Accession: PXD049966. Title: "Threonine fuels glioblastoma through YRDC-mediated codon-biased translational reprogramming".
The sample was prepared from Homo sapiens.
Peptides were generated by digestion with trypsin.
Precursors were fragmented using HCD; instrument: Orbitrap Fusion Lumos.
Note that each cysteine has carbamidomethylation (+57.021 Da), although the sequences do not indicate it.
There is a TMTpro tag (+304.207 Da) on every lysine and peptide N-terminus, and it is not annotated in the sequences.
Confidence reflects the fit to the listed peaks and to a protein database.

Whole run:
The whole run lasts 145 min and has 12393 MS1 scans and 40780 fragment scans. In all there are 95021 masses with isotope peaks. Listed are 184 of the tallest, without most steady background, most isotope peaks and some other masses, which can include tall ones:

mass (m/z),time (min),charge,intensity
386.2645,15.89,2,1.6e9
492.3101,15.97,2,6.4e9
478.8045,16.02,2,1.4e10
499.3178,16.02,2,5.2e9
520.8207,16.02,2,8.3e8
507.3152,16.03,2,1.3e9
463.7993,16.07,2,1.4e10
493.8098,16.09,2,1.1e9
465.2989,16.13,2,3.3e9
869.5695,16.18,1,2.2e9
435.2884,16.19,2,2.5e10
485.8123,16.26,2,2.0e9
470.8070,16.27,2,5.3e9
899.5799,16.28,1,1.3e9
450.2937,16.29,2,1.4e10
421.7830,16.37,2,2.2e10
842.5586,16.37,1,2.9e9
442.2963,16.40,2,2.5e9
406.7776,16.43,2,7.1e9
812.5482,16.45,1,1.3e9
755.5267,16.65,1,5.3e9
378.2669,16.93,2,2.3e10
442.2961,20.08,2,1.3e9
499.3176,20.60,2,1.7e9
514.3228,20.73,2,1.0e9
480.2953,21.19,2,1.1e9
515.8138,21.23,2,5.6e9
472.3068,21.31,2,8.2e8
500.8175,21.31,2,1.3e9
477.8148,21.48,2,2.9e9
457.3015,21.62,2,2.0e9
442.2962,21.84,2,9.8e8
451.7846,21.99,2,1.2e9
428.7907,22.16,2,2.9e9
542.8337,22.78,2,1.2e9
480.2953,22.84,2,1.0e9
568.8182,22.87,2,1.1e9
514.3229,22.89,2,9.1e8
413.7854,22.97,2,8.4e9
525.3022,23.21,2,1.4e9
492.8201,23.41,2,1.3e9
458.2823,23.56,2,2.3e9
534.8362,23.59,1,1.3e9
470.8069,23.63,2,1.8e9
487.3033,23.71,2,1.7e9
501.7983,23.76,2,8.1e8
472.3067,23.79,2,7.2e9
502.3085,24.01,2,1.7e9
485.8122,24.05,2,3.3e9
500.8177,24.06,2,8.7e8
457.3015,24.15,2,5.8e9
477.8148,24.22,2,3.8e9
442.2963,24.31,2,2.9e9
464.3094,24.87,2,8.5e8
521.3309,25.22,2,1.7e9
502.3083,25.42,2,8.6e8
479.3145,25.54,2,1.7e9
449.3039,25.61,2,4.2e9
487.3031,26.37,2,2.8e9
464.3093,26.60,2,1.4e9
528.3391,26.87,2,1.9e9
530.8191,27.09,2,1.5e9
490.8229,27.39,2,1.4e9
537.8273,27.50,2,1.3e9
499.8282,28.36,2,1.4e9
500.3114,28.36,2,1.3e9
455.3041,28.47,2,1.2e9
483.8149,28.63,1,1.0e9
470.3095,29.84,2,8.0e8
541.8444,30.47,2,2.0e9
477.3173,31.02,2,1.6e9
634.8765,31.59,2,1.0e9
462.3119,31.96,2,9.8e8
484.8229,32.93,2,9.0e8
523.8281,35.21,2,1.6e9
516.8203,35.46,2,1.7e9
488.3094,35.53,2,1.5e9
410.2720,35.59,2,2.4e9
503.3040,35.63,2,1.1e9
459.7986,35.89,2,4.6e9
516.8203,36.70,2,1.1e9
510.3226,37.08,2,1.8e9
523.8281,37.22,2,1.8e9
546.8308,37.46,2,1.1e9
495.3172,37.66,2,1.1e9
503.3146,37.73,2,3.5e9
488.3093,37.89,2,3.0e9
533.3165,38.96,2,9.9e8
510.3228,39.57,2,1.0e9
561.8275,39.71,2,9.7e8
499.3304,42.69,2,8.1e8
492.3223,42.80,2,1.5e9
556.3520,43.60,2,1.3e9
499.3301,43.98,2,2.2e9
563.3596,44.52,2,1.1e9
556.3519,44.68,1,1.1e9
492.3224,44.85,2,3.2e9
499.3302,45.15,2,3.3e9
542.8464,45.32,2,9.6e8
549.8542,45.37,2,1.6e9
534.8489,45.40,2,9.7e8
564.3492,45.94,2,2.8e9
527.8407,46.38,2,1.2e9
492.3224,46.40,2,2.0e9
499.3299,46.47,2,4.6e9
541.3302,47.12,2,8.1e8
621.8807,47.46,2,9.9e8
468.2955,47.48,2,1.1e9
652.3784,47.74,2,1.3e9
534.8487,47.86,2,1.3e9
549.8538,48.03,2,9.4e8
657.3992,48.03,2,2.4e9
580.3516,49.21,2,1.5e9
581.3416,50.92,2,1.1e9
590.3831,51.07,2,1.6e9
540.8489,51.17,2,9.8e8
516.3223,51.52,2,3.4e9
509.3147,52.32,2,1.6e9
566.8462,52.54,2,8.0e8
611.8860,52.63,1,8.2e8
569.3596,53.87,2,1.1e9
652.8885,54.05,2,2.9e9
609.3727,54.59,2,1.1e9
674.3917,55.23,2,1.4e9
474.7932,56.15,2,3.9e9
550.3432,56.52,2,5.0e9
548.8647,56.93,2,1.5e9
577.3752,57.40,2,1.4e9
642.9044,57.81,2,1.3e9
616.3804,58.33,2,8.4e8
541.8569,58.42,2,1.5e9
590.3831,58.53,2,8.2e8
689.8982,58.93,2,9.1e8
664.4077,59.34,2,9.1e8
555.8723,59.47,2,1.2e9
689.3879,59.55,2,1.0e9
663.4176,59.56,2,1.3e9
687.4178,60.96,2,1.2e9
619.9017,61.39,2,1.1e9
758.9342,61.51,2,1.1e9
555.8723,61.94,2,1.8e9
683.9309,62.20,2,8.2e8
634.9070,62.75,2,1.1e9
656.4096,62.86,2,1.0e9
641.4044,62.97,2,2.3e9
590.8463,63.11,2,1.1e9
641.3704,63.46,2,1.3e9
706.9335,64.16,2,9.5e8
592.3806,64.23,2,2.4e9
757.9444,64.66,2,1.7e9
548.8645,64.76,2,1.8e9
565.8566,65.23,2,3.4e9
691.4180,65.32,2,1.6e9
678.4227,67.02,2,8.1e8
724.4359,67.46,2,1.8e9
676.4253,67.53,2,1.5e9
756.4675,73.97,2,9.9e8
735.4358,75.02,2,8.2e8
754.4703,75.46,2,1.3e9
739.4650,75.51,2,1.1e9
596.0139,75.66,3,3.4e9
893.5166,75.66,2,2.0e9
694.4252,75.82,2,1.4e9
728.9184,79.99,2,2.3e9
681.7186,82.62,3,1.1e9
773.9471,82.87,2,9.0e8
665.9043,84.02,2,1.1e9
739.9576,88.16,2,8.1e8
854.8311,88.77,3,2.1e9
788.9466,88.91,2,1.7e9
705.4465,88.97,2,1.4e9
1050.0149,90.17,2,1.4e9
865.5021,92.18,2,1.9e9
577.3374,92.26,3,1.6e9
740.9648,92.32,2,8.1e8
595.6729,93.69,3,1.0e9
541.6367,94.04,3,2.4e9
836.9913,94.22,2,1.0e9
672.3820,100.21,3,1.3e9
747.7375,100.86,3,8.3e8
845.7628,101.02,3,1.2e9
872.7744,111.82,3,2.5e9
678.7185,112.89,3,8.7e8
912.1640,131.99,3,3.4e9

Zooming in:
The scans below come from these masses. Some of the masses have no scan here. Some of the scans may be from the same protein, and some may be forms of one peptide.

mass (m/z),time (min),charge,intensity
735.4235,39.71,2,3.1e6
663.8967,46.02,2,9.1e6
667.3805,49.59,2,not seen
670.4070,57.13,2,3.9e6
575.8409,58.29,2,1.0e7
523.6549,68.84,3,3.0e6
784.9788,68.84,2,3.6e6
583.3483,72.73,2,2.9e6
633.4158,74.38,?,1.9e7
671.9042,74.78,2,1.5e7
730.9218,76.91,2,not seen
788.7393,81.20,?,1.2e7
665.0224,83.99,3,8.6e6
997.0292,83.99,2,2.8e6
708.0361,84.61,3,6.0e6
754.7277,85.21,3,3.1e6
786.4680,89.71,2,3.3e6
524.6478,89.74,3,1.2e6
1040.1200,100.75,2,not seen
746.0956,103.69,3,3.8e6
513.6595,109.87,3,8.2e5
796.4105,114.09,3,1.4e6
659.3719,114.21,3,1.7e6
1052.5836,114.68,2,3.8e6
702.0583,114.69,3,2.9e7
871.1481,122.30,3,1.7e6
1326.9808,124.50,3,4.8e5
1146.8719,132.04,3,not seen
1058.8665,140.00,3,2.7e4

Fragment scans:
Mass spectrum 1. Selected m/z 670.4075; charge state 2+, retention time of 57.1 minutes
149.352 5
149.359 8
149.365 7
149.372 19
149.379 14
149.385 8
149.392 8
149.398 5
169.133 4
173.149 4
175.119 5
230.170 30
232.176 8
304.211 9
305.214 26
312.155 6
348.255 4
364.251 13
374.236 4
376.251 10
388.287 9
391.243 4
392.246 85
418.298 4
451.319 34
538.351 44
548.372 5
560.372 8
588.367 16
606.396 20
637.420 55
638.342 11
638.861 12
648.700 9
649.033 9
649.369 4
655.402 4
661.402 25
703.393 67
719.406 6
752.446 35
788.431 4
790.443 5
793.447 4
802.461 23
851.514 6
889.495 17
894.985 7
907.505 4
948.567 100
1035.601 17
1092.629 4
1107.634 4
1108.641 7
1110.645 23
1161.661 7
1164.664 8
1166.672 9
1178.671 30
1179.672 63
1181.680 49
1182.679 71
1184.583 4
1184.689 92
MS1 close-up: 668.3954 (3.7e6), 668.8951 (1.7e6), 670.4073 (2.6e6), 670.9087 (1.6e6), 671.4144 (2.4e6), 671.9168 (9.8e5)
Peptide call: SPVDVSK (confident, 99%)
From: Lysine-specific demethylase 4A (KDM4A, O75164)
Identified fragments:
451.319 y1
538.351 y2
637.420 y3
752.446 y4
851.514 y5
948.567 y6
392.246 b1
588.367 b3
703.393 b4
802.461 b5
889.495 b6
364.251 a1
560.372 a3
661.402 precursor-H2O++
312.155 internal-PVD
305.214 tag ion

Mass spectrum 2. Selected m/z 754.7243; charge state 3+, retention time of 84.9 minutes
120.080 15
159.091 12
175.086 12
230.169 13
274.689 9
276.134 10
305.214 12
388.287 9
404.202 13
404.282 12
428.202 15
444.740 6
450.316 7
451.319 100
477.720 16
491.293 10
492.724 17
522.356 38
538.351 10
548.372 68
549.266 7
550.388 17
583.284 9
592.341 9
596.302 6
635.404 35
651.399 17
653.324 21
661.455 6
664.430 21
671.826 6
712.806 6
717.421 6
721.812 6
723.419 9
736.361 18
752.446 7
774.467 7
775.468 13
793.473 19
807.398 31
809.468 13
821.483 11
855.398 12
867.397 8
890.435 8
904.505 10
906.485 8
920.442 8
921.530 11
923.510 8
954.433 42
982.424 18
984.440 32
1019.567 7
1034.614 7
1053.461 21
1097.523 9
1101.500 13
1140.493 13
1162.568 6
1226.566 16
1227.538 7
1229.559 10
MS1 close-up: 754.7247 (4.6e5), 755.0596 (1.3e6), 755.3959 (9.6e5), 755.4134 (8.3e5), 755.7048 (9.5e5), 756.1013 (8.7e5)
Peptide call: M[+15.9949]SGGW[+15.9949]ELELNGTEAK (probable, 90%)
From: Complement component 1 Q subcomponent-binding protein, mitochondrial (C1QBP, Q07021)
Identified fragments:
451.319 y1
522.356 y2
651.399 y3
752.446 y4
809.468 y5
923.510 y6
596.302 b3
653.324 b4
855.398 b5
984.440 b6
1097.523 b7
1226.566 b8
906.485 y6-NH3
1019.567 y7-NH3
920.442 b6-CH4SO
1162.568 b8-CH4SO
159.091 imm. W
305.214 tag ion

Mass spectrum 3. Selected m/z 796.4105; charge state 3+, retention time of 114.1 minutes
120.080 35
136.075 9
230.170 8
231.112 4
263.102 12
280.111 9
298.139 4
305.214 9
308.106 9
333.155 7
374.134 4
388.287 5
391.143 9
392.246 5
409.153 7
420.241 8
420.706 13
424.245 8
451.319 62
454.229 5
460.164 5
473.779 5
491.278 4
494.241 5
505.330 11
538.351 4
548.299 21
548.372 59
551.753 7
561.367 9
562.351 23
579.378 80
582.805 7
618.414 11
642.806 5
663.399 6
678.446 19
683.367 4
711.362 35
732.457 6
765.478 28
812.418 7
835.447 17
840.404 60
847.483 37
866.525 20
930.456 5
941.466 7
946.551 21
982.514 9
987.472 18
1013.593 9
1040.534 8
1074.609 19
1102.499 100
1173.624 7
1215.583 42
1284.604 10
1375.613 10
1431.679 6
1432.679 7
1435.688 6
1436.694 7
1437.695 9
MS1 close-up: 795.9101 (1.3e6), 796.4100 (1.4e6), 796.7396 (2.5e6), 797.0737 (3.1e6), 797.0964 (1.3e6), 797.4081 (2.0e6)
Peptide call: no peptide assigned
A peptide near this m/z would explain some peaks: DAGYEFDICFTSVQK (3+, m/z 796.74): y1 451.319, b2 491.278, b3 548.299, y2 579.378, y3 678.446, b4 711.362, y4 765.478, b5 840.404, y5 866.525, b6 987.472, y6 1013.593, b7 1102.499, y7 1173.624, b8 1215.583, b9 1375.613

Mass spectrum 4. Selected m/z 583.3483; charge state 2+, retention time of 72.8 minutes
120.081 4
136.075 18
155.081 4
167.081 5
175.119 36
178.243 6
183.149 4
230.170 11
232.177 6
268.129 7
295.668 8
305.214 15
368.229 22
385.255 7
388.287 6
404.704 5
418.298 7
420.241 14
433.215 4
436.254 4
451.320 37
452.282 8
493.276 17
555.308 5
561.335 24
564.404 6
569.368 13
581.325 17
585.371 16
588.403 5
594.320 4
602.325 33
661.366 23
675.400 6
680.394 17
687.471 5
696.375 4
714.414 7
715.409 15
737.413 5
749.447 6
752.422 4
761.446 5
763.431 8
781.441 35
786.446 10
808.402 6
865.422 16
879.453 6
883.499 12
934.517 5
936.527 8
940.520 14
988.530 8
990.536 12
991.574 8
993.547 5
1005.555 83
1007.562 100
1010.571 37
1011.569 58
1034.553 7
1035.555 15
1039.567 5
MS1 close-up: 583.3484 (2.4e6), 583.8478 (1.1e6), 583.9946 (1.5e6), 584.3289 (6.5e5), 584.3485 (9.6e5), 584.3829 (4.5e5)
Peptide call: FEVTPIR (likely, 65%) or FESILPR (unlikely, 25%)
Different peptides fit this precursor.
From: Delta(14)-sterol reductase LBR (LBR, Q14739), if the peptide is right
Identified fragments for the first candidate:
175.119 y1
385.255 y3
585.371 y5
714.414 y6
452.282 b1
581.325 b2
680.394 b3
781.441 b4
991.574 b6
368.229 y3-NH3
763.431 b4-H2O
120.081 imm. F
305.214 tag ion

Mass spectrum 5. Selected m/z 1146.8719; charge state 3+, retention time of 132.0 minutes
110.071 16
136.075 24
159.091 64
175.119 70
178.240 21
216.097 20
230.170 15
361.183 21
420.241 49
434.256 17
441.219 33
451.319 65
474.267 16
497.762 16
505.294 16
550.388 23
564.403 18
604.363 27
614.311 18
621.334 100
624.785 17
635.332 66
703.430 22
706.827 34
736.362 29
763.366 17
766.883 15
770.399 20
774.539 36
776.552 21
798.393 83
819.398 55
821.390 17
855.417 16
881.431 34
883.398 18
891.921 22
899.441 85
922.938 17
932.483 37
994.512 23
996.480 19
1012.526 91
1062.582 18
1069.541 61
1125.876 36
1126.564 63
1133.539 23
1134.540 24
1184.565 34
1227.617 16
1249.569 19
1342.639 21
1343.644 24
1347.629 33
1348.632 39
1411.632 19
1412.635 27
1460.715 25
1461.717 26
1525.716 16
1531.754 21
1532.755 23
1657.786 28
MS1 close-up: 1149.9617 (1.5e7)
Peptide call: DTNYTLNTDSLDWALYDHLM[+15.9949]DFLADR (confident, 99%)
From: Complement component 1 Q subcomponent-binding protein, mitochondrial (C1QBP, Q07021)
Identified fragments:
175.119 y1
361.183 y3
474.267 y4
621.334 y5
736.362 y6
883.398 y7
996.480 y8
1133.539 y9
624.785 y10++
1411.632 y11
420.241 b1
635.332 b3
798.393 b4
899.441 b5
1012.526 b6
1126.564 b7
1227.617 b8
1342.639 b9
1657.786 b12
819.398 y7-CH4SO
932.483 y8-CH4SO
1069.541 y9-CH4SO
1184.565 y10-CH4SO
1347.629 y11-CH4SO
1460.715 y12-CH4SO
1531.754 y13-CH4SO
881.431 b5-H2O
994.512 b6-H2O
770.399 a4
216.097 internal-TN
110.071 imm. H
136.075 imm. Y
159.091 imm. W
1134.540 y9 M+1
1343.644 b9 M+1
1348.632 y11-CH4SO M+1
1412.635 y11 M+1
1461.717 y12-CH4SO M+1
1532.755 y13-CH4SO M+1

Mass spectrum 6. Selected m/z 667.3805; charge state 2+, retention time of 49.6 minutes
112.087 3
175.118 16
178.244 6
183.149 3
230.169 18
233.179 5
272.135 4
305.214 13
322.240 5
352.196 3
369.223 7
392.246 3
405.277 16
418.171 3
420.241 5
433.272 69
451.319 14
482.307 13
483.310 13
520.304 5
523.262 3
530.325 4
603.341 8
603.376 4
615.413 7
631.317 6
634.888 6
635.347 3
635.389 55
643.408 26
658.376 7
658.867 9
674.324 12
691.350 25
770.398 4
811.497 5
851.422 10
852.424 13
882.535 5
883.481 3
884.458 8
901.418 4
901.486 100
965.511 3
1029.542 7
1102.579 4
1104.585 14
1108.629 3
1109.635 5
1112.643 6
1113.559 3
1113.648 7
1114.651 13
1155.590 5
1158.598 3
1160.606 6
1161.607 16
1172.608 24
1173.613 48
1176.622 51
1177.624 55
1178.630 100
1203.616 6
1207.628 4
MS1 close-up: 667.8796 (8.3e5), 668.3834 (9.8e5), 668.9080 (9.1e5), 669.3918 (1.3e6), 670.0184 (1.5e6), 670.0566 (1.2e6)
Peptide call: QPIPAAYNR (confident, 98%)
From: Parafibromin (CDC73, Q6P1J9)
Identified fragments:
175.118 y1
523.262 y4
691.350 y6
901.486 y8
433.272 b1
530.325 b2
643.408 b3
811.497 b5
882.535 b6
272.135 y2-NH3
674.324 y6-NH3
884.458 y8-NH3
405.277 a1
615.413 a3
658.376 precursor-H2O++
658.867 precursor-NH3++
112.087 imm. R-NH3
305.214 tag ion

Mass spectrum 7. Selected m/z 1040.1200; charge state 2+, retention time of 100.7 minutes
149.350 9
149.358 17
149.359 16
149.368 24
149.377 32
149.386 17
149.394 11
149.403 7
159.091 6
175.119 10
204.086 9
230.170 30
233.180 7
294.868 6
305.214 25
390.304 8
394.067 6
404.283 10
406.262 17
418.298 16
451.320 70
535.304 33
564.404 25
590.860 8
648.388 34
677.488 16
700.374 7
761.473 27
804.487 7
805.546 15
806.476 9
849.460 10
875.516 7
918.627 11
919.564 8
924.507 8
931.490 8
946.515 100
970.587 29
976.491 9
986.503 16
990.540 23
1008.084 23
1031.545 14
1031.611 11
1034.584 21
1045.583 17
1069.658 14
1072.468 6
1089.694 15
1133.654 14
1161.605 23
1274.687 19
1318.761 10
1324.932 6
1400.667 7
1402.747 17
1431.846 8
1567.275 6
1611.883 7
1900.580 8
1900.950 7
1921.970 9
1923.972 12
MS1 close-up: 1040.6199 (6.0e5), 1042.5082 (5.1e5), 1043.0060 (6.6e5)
Peptide call: TEIINDGNIQILK (confident, 99%)
From: KATNB1-like protein 1 (KATNBL1, Q9H079)
Identified fragments:
451.320 y1
564.404 y2
677.488 y3
805.546 y4
918.627 y5
1089.694 y7
1318.761 y9
1431.846 y10
406.262 b1
535.304 b2
648.388 b3
761.473 b4
875.516 b5
990.540 b6
1161.605 b8
1274.687 b9
1402.747 b10
1611.883 b12-NH3
1031.611 precursor-NH3++
305.214 tag ion

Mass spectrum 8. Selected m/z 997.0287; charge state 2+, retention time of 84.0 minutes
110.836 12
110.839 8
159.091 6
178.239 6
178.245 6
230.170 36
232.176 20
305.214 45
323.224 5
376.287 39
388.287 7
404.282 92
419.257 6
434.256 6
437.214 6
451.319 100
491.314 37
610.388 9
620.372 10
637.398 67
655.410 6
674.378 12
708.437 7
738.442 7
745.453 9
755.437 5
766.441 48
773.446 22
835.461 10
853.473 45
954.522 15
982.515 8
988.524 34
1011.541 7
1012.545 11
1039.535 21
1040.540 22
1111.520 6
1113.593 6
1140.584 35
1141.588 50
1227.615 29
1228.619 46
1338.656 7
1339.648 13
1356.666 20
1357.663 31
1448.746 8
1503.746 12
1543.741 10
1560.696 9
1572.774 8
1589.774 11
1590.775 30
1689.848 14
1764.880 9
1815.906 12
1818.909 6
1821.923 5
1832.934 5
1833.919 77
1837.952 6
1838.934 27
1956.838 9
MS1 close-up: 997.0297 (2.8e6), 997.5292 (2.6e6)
Peptide call: VSFQSTGESEWK (confident, 99%)
From: Complement component 1 Q subcomponent-binding protein, mitochondrial (C1QBP, Q07021)
Identified fragments:
451.319 y1
637.398 y2
982.515 y5
1039.535 y6
1589.774 y11
404.282 b1
491.314 b2
766.441 b4
853.473 b5
954.522 b6
1011.541 b7
1140.584 b8
1227.615 b9
1356.666 b10
620.372 b3-H2O
835.461 b5-H2O
1338.656 b10-H2O
376.287 a1
610.388 a3
738.442 a4
159.091 imm. W
305.214 tag ion
1040.540 y6 M+1
1141.588 b8 M+1
1357.663 b10 M+1

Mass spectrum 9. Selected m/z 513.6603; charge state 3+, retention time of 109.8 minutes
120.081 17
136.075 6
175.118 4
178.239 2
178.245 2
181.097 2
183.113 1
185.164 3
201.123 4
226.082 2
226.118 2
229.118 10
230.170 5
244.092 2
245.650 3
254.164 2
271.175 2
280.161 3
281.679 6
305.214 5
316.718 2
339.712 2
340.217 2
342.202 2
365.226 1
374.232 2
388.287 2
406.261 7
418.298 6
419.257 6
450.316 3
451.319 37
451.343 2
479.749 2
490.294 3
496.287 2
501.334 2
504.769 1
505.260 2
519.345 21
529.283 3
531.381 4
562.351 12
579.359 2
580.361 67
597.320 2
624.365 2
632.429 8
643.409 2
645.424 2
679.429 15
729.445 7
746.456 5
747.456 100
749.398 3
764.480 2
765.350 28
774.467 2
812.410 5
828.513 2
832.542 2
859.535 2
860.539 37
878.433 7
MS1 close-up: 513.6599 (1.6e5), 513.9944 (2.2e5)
Peptide call: TILDLVEK (confident, 99%)
From: Lysine-specific demethylase 4A (KDM4A, O75164)
Identified fragments:
451.319 y1
580.361 y2
679.429 y3
340.217 y3++
406.261 b1
519.345 b2
632.429 b3
747.456 b4
860.539 b5
562.351 y2-H2O
281.679 y2-H2O++
501.334 b2-H2O
729.445 b4-H2O
832.542 a5
201.123 internal-LD-CO
229.118 internal-LD
342.202 internal-ILD
305.214 tag ion

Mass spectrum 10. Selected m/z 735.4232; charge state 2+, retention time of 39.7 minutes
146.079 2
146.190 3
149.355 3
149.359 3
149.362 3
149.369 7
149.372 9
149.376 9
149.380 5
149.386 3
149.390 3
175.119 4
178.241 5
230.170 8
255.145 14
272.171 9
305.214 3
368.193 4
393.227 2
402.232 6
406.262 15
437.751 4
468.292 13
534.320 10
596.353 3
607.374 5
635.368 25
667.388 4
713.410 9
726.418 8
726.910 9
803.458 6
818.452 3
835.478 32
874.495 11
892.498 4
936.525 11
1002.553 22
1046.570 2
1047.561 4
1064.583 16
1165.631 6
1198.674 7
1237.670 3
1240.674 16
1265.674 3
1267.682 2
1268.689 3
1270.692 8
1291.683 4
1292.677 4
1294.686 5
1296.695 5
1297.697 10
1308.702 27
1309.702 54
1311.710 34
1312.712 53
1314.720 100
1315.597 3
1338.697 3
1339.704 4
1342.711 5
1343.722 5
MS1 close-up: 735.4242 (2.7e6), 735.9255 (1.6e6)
Peptide call: TQTPAAQPVPR (confident, 99%)
From: Parafibromin (CDC73, Q6P1J9)
Identified fragments:
175.119 y1
272.171 y2
468.292 y4
596.353 y5
667.388 y6
835.478 y8
936.525 y9
1064.583 y10
406.262 b1
534.320 b2
635.368 b3
803.458 b5
874.495 b6
1002.553 b7
1198.674 b9
255.145 y2-NH3
818.452 y8-NH3
1046.570 y10-H2O
1047.561 y10-NH3
607.374 a3
726.418 precursor-H2O++
726.910 precursor-NH3++
368.193 internal-PAAQ
305.214 tag ion

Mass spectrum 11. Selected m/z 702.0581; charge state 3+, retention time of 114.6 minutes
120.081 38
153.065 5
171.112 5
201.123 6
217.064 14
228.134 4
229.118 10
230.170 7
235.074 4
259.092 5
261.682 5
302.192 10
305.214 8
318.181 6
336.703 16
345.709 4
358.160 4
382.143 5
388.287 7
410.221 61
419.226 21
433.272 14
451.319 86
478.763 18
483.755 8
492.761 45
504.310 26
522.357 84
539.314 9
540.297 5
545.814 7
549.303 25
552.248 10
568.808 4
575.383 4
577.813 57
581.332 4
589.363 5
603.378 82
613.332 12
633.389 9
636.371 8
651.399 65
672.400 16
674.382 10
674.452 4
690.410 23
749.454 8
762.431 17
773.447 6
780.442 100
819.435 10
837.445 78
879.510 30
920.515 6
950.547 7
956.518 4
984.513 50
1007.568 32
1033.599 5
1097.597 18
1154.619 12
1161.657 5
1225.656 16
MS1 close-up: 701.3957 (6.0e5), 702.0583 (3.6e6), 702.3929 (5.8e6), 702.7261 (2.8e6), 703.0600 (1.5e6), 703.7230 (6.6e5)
Peptide call: QAVSM[+15.9949]FLGAVEEAK (confident, 99%)
From: Alpha-aminoadipic semialdehyde dehydrogenase (ALDH7A1, P49419)
Identified fragments:
451.319 y1
522.357 y2
261.682 y2++
651.399 y3
780.442 y4
879.510 y5
950.547 y6
1007.568 y7
433.272 b1
504.310 b2
603.378 b3
690.410 b4
837.445 b5
984.513 b6
1097.597 b7
1154.619 b8
1225.656 b9
633.389 y3-H2O
762.431 y4-H2O
672.400 b4-H2O
773.447 b5-CH4SO
819.435 b5-H2O
920.515 b6-CH4SO
1033.599 b7-CH4SO
1161.657 b9-CH4SO
575.383 a3
956.518 a6
171.112 internal-AV
201.123 internal-VE-CO
217.064 internal-SM[+15.9949]-H2O
228.134 internal-GAV
229.118 internal-VE
235.074 internal-SM[+15.9949]
259.092 internal-EE
318.181 internal-FLG
358.160 internal-VEE
382.143 internal-SM[+15.9949]F
120.081 imm. F
305.214 tag ion

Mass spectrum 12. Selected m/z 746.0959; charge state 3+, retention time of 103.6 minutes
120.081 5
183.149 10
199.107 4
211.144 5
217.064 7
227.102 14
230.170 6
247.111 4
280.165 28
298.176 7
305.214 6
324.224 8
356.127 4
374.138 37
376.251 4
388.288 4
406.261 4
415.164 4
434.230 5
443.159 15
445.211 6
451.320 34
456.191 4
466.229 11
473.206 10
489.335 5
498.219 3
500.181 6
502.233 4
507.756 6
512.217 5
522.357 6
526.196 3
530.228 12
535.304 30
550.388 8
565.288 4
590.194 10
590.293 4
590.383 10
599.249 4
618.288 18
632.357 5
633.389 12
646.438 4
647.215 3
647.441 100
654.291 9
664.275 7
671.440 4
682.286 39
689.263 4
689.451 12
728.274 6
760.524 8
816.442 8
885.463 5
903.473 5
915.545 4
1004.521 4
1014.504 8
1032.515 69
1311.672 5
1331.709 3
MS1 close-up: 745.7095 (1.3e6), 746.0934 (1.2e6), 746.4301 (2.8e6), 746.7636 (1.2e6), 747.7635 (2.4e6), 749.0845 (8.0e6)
Peptide call: TEPPSSEPISFIPVK (confident, 99%)
From: Nuclear exosome regulator NRDE2 (NRDE2, Q9H7Z3)
Identified fragments:
451.320 y1
550.388 y2
647.441 y3
324.224 y3++
760.524 y4
406.261 b1
535.304 b2
632.357 b3
816.442 b5
903.473 b6
1032.515 b7
885.463 b6-H2O
1014.504 b7-H2O
1311.672 b10-H2O
1004.521 a7
183.149 internal-PI-CO
199.107 internal-EP-CO
211.144 internal-PI
227.102 internal-EP
280.165 internal-PIS-H2O
298.176 internal-PIS
498.219 internal-PPSSE
120.081 imm. F
305.214 tag ion

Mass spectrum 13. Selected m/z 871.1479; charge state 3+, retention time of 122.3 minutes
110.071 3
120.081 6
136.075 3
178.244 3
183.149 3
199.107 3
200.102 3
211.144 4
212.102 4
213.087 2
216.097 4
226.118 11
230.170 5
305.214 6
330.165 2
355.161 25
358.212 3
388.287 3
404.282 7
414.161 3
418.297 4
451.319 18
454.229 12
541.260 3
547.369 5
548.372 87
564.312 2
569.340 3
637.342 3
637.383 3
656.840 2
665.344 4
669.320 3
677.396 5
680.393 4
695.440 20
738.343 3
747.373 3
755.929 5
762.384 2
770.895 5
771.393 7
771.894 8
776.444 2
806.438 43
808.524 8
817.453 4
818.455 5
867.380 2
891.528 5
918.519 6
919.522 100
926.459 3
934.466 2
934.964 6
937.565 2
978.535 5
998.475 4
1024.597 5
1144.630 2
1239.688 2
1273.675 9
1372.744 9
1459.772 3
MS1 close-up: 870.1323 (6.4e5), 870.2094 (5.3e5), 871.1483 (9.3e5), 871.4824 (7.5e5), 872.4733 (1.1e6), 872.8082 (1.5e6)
Peptide call: VCLEIPQEVSQSELFPK (confident, 99%)
From: Lysine-specific demethylase 4A (KDM4A, O75164)
Identified fragments:
451.319 y1
548.372 y2
695.440 y3
808.524 y4
937.565 y5
1024.597 y6
1239.688 y8
404.282 b1
564.312 b2
677.396 b3
806.438 b4
919.522 b5
1144.630 b7
1273.675 b8
1372.744 b9
1459.772 b10
891.528 a5
183.149 internal-IP-CO
211.144 internal-IP
216.097 internal-SQ
226.118 internal-PQ
330.165 internal-SEL
355.161 internal-PQE
358.212 internal-LFP
454.229 internal-PQEV
541.260 internal-PQEVS
669.320 internal-PQEVSQ
120.081 imm. F
305.214 tag ion

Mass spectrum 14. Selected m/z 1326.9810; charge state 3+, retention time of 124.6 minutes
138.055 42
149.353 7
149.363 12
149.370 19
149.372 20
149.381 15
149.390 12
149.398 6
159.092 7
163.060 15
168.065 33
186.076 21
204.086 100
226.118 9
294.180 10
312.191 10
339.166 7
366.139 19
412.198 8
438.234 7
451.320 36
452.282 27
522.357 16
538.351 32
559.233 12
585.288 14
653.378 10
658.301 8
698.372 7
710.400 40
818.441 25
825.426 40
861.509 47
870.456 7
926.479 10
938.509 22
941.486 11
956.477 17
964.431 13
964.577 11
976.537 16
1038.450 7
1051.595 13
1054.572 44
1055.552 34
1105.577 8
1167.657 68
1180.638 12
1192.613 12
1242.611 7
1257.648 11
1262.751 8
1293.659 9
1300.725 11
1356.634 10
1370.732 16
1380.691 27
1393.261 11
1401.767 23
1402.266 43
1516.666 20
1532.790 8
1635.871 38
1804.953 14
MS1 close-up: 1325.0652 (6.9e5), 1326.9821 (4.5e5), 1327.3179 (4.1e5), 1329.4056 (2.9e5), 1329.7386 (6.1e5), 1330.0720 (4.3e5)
Peptide call: no peptide assigned

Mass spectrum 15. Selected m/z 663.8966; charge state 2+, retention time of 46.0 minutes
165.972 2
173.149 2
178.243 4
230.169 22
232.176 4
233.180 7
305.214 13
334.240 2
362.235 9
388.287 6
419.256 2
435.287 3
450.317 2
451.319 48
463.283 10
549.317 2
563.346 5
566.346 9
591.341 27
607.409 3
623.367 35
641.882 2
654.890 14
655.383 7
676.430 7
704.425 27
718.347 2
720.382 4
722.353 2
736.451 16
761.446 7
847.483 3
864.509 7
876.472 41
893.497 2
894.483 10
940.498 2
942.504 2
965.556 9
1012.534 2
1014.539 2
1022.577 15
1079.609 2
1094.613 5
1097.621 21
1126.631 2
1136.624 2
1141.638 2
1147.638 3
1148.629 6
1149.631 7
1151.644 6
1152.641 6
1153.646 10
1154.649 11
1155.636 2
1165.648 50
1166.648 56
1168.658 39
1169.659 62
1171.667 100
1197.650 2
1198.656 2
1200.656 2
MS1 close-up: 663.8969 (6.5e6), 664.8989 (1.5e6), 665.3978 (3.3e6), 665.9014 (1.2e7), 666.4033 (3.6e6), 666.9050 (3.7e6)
Peptide call: GTQLGDK (confident, 99%)
From: Guided entry of tail-anchored proteins factor CAMLG (CAMLG, P49069)
Identified fragments:
451.319 y1
566.346 y2
623.367 y3
736.451 y4
864.509 y5
965.556 y6
362.235 b1
463.283 b2
591.341 b3
704.425 b4
761.446 b5
876.472 b6
549.317 y2-NH3
847.483 y5-NH3
334.240 a1
435.287 a2
563.346 a3
676.430 a4
654.890 precursor-H2O++
655.383 precursor-NH3++
305.214 tag ion

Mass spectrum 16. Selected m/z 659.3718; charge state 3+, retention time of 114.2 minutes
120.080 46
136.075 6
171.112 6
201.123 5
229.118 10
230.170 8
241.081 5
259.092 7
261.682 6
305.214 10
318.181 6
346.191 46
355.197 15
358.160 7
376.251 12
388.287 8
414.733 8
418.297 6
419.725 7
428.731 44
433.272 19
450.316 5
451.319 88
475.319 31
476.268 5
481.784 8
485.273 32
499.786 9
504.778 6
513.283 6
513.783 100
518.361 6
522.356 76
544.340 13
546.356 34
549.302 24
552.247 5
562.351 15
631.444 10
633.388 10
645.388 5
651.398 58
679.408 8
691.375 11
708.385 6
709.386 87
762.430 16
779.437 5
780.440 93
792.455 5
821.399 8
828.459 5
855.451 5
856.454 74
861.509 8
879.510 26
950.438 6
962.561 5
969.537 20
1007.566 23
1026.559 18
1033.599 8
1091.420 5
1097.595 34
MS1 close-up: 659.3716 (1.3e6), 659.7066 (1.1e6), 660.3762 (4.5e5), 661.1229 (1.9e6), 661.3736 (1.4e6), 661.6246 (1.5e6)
Against scan 11, this peptide measures about 128.06 Da lighter. Recurring here: scan 11's y1, y2, y2++, y3, y4, y5 and y7. Shifted by that mass: scan 11's b2 to 376.251 (b1 here), b3 to 475.319 (b2 here), b4 to 562.351 (b3 here), b5 to 709.386 (b4 here), b6 to 856.454 (b5 here).
Peptide call: AVSM[+15.9949]FLGAVEEAK (confident, 99%)
From: Alpha-aminoadipic semialdehyde dehydrogenase (ALDH7A1, P49419)
Identified fragments:
451.319 y1
522.356 y2
261.682 y2++
651.398 y3
780.440 y4
879.510 y5
1007.566 y7
376.251 b1
475.319 b2
562.351 b3
709.386 b4
856.454 b5
969.537 b6
1026.559 b7
1097.595 b8
633.388 y3-H2O
762.430 y4-H2O
544.340 b3-H2O
645.388 b4-CH4SO
691.375 b4-H2O
792.455 b5-CH4SO
962.561 b7-CH4SO
1033.599 b8-CH4SO
828.459 a5
171.112 internal-LG
201.123 internal-VE-CO
229.118 internal-VE
241.081 internal-EE-H2O
259.092 internal-EE
318.181 internal-FLG
358.160 internal-VEE
120.080 imm. F
305.214 tag ion

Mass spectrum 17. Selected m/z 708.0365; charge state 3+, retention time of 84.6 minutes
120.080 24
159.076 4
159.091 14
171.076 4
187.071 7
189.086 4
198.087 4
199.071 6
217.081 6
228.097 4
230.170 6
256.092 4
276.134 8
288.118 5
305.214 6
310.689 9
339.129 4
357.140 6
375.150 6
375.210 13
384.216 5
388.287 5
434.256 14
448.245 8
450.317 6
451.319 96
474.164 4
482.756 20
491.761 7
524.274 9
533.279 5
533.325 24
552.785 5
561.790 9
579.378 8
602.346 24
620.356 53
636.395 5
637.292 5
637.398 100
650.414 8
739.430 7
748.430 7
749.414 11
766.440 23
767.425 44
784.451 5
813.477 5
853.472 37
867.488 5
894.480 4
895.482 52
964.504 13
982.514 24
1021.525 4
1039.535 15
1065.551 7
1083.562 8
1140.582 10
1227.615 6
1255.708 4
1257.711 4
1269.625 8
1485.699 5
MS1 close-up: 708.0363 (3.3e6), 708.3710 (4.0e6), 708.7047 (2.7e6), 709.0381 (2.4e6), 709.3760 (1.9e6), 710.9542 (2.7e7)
Compared with scan 8, this peptide measures about 129.04 Da heavier. The peaks in common include scan 8's y1, y2 and y6. Shifted by that mass: scan 8's b1 to 533.325 (b2 here), b2 to 620.356 (b3 here), b4 to 895.482 (b5 here), b5 to 982.514 (b6 here), b6 to 1083.562 (b7 here).
Peptide call: EVSFQSTGESEWK (confident, 99%)
From: Complement component 1 Q subcomponent-binding protein, mitochondrial (C1QBP, Q07021)
Identified fragments:
451.319 y1
637.398 y2
766.440 y3
853.472 y4
491.761 y5++
1039.535 y6
1227.615 y8
434.256 b1
533.325 b2
620.356 b3
767.425 b4
895.482 b5
982.514 b6
1083.562 b7
1140.582 b8
1269.625 b9
1485.699 b11
310.689 y2-NH3++
748.430 y3-H2O
375.210 y3-NH3++
482.756 y5-H2O++
1021.525 y6-H2O
561.790 y7-H2O++
602.346 b3-H2O
749.414 b4-H2O
964.504 b6-H2O
1065.551 b7-H2O
739.430 a4
867.488 a5
159.076 internal-TG
171.076 internal-ST-H2O
187.071 internal-GE
189.086 internal-ST
199.071 internal-ES-H2O
217.081 internal-ES
276.134 internal-FQ
288.118 internal-TGE
375.150 internal-STGE
120.080 imm. F
159.091 imm. W
305.214 tag ion

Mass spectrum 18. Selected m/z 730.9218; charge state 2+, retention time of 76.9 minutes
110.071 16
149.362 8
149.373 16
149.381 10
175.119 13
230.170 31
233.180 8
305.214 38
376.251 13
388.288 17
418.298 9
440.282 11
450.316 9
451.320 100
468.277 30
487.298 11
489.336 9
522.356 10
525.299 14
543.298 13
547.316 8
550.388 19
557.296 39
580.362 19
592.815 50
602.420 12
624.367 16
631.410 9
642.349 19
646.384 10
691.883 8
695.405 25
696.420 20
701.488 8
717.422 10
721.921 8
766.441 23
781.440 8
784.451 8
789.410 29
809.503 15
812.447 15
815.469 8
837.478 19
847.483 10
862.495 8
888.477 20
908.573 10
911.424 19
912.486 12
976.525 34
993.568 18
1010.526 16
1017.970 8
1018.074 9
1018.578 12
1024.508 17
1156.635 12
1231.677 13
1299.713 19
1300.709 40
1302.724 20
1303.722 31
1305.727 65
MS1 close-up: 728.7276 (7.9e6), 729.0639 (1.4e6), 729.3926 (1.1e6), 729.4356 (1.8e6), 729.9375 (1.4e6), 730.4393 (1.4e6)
Peptide call: YGVAWEK (confident, 99%)
From: Delta(14)-sterol reductase LBR (LBR, Q14739)
Identified fragments:
451.320 y1
580.362 y2
766.441 y3
837.478 y4
993.568 y6
468.277 b1
525.299 b2
624.367 b3
695.405 b4
1010.526 b6
440.282 a1
721.921 precursor-H2O++
305.214 tag ion

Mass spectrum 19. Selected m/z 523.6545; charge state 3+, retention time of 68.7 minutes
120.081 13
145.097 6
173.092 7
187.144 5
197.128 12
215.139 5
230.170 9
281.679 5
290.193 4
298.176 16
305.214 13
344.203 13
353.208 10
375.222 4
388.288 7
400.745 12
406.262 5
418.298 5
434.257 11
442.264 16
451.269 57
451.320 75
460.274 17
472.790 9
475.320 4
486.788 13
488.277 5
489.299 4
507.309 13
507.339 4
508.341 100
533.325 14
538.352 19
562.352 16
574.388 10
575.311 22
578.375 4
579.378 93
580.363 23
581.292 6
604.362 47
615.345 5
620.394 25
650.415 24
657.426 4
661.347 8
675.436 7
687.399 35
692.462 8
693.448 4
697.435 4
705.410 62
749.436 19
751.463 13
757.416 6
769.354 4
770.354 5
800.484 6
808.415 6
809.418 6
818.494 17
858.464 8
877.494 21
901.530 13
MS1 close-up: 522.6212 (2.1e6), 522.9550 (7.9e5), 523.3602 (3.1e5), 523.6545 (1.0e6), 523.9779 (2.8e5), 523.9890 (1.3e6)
Peptide call: EVATLTAAGK (confident, 99%)
From: ATP synthase F(1) complex subunit gamma, mitochondrial (ATP5F1C, P36542)
Identified fragments:
451.320 y1
508.341 y2
579.378 y3
290.193 y3++
650.415 y4
751.463 y5
434.257 b1
533.325 b2
604.362 b3
705.410 b4
818.494 b5
562.352 y3-NH3
281.679 y3-NH3++
687.399 b4-H2O
800.484 b5-H2O
901.530 b6-H2O
406.262 a1
145.097 internal-AT-CO
173.092 internal-AT
187.144 internal-TL-CO
197.128 internal-TL-H2O
215.139 internal-TL
305.214 tag ion

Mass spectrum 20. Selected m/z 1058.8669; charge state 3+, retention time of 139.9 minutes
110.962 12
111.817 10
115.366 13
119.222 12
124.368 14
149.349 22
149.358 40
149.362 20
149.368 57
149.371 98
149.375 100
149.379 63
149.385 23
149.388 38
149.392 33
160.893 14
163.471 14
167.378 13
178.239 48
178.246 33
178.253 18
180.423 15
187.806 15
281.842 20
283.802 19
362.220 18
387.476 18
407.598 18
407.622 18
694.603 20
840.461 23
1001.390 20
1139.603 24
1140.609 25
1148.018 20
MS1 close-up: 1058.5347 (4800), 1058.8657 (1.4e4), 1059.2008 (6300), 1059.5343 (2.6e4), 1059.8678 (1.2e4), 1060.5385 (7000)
Peptide call: no confident match

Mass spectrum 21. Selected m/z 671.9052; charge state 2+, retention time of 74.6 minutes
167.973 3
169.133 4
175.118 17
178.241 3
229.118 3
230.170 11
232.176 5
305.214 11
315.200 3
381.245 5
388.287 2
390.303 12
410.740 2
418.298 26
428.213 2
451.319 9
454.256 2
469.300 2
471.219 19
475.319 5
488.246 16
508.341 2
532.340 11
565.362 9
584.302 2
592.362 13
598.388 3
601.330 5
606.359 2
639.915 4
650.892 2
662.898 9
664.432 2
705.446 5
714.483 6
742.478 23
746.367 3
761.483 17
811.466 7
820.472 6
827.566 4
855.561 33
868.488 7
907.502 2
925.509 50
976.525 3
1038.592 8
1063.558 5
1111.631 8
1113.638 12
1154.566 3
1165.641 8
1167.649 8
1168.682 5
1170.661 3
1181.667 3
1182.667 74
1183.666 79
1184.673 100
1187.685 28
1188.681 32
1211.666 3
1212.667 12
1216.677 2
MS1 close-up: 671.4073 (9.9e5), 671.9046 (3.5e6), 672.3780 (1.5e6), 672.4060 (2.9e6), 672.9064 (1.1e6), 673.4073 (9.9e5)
Peptide call: IGGPILPSER (confident, 99%)
From: Alpha-aminoadipic semialdehyde dehydrogenase (ALDH7A1, P49419)
Identified fragments:
175.118 y1
488.246 y4
601.330 y5
811.466 y7
868.488 y8
925.509 y9
418.298 b1
475.319 b2
532.340 b3
742.478 b5
855.561 b6
1168.682 b9
471.219 y4-NH3
584.302 y5-NH3
907.502 y9-H2O
454.256 y9-H2O++
390.303 a1
714.483 a5
827.566 a6
662.898 precursor-H2O++
305.214 tag ion

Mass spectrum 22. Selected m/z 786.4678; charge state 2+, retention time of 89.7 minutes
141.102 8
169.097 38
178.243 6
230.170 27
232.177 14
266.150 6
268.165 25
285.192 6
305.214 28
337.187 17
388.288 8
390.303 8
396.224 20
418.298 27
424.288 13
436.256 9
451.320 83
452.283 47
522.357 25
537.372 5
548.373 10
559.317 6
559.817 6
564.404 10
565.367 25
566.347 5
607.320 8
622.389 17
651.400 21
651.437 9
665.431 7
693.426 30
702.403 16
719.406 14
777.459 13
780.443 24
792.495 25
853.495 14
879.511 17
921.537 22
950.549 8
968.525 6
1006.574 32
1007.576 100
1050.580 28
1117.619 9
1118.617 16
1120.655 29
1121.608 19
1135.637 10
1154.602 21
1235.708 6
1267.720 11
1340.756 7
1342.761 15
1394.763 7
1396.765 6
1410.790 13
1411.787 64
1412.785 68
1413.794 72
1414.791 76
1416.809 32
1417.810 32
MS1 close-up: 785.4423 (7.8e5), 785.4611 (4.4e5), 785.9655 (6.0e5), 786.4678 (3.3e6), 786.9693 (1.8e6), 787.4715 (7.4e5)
Compared with scan 16, this peptide measures about 404.17 Da lighter. Shared peaks include scan 16's y1, y2, y3, y4, y5 and y7. Moved by the same mass: that scan's b5 to 452.283 (b1 here), b6 to 565.367 (b2 here), b7 to 622.389 (b3 here), b8 to 693.426 (b4 here).
Peptide call: FLGAVEEAK (confident, 99%)
From: Alpha-aminoadipic semialdehyde dehydrogenase (ALDH7A1, P49419)
Identified fragments:
451.320 y1
522.357 y2
651.400 y3
780.443 y4
879.511 y5
950.549 y6
1007.576 y7
1120.655 y8
452.283 b1
565.367 b2
622.389 b3
693.426 b4
792.495 b5
921.537 b6
1050.580 b7
1121.608 b8
424.288 a1
537.372 a2
665.431 a4
777.459 precursor-H2O++
305.214 tag ion

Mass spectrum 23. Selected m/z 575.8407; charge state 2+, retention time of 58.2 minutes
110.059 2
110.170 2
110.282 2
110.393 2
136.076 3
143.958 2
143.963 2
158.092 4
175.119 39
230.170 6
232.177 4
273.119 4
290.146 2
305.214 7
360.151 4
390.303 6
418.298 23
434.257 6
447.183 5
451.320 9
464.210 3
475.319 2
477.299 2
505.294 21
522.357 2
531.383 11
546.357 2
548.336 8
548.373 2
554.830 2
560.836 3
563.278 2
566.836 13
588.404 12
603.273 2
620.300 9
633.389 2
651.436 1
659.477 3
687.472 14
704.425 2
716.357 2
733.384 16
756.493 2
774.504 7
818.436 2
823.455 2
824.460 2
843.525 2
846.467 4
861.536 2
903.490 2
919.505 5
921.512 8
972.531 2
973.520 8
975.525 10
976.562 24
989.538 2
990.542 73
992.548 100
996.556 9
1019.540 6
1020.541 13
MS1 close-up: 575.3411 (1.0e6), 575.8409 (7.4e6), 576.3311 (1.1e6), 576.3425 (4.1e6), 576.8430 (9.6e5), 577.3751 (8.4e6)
Peptide call: LIGVSSDR (confident, 99%)
From: ATP synthase F(1) complex subunit gamma, mitochondrial (ATP5F1C, P36542)
Identified fragments:
175.119 y1
290.146 y2
464.210 y4
563.278 y5
620.300 y6
733.384 y7
418.298 b1
531.383 b2
588.404 b3
687.472 b4
774.504 b5
861.536 b6
976.562 b7
158.092 y1-NH3
273.119 y2-NH3
360.151 y3-NH3
447.183 y4-NH3
603.273 y6-NH3
716.357 y7-NH3
756.493 b5-H2O
843.525 b6-H2O
390.303 a1
659.477 a4
566.836 precursor-H2O++
305.214 tag ion

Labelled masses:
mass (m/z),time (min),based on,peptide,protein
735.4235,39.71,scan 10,TQTPAAQPVPR,CDC73
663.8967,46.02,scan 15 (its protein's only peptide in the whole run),GTQLGDK,CAMLG (rests on one peptide)
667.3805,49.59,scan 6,QPIPAAYNR,CDC73
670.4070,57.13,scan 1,SPVDVSK,KDM4A
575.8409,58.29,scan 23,LIGVSSDR,ATP5F1C
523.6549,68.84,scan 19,EVATLTAAGK,ATP5F1C
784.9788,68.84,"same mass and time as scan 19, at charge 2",EVATLTAAGK,ATP5F1C
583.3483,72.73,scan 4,FEVTPIR (uncertain),"LBR, if the peptide is right"
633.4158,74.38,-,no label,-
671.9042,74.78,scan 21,IGGPILPSER,ALDH7A1
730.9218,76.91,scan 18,YGVAWEK,LBR
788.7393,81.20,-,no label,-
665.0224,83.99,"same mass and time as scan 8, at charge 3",VSFQSTGESEWK,C1QBP
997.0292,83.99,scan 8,VSFQSTGESEWK,C1QBP
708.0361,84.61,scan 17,EVSFQSTGESEWK,C1QBP
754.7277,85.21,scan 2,M[+15.9949]SGGW[+15.9949]ELELNGTEAK,C1QBP
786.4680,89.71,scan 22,FLGAVEEAK,ALDH7A1
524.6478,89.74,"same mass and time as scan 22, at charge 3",FLGAVEEAK,ALDH7A1
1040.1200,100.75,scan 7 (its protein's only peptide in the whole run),TEIINDGNIQILK,KATNBL1 (rests on one peptide)
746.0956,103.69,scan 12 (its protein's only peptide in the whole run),TEPPSSEPISFIPVK,NRDE2 (rests on one peptide)
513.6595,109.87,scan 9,TILDLVEK,KDM4A
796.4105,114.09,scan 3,no label,-
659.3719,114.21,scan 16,AVSM[+15.9949]FLGAVEEAK,ALDH7A1
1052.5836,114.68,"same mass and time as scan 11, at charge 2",QAVSM[+15.9949]FLGAVEEAK,ALDH7A1
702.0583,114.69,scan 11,QAVSM[+15.9949]FLGAVEEAK,ALDH7A1
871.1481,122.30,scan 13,VCLEIPQEVSQSELFPK,KDM4A
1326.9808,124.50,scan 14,no label,-
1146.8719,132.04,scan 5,DTNYTLNTDSLDWALYDHLM[+15.9949]DFLADR,C1QBP
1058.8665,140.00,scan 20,no label,-

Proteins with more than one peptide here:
- Scans 1, 9 and 13: 3 peptides of Lysine-specific demethylase 4A (KDM4A, O75164). These scans cover residues 155-162, 401-417 and 814-820 of its 1064 residues.
- Scans 2, 5, 8 and 17: 4 peptides of Complement component 1 Q subcomponent-binding protein, mitochondrial (C1QBP, Q07021). These scans cover residues 105-119 and 208-246 of its 282 residues.
- Scans 6 and 10: 2 peptides of Parafibromin (CDC73, Q6P1J9). These scans cover residues 284-292 and 332-342 of its 531 residues.
- Scans 11, 16, 21 and 22: 4 peptides of Alpha-aminoadipic semialdehyde dehydrogenase (ALDH7A1, P49419). These scans cover residues 164-173 and 376-389 of its 539 residues.
- Scans 19 and 23: 2 peptides of ATP synthase F(1) complex subunit gamma, mitochondrial (ATP5F1C, P36542). These scans cover residues 93-100 and 117-126 of its 298 residues.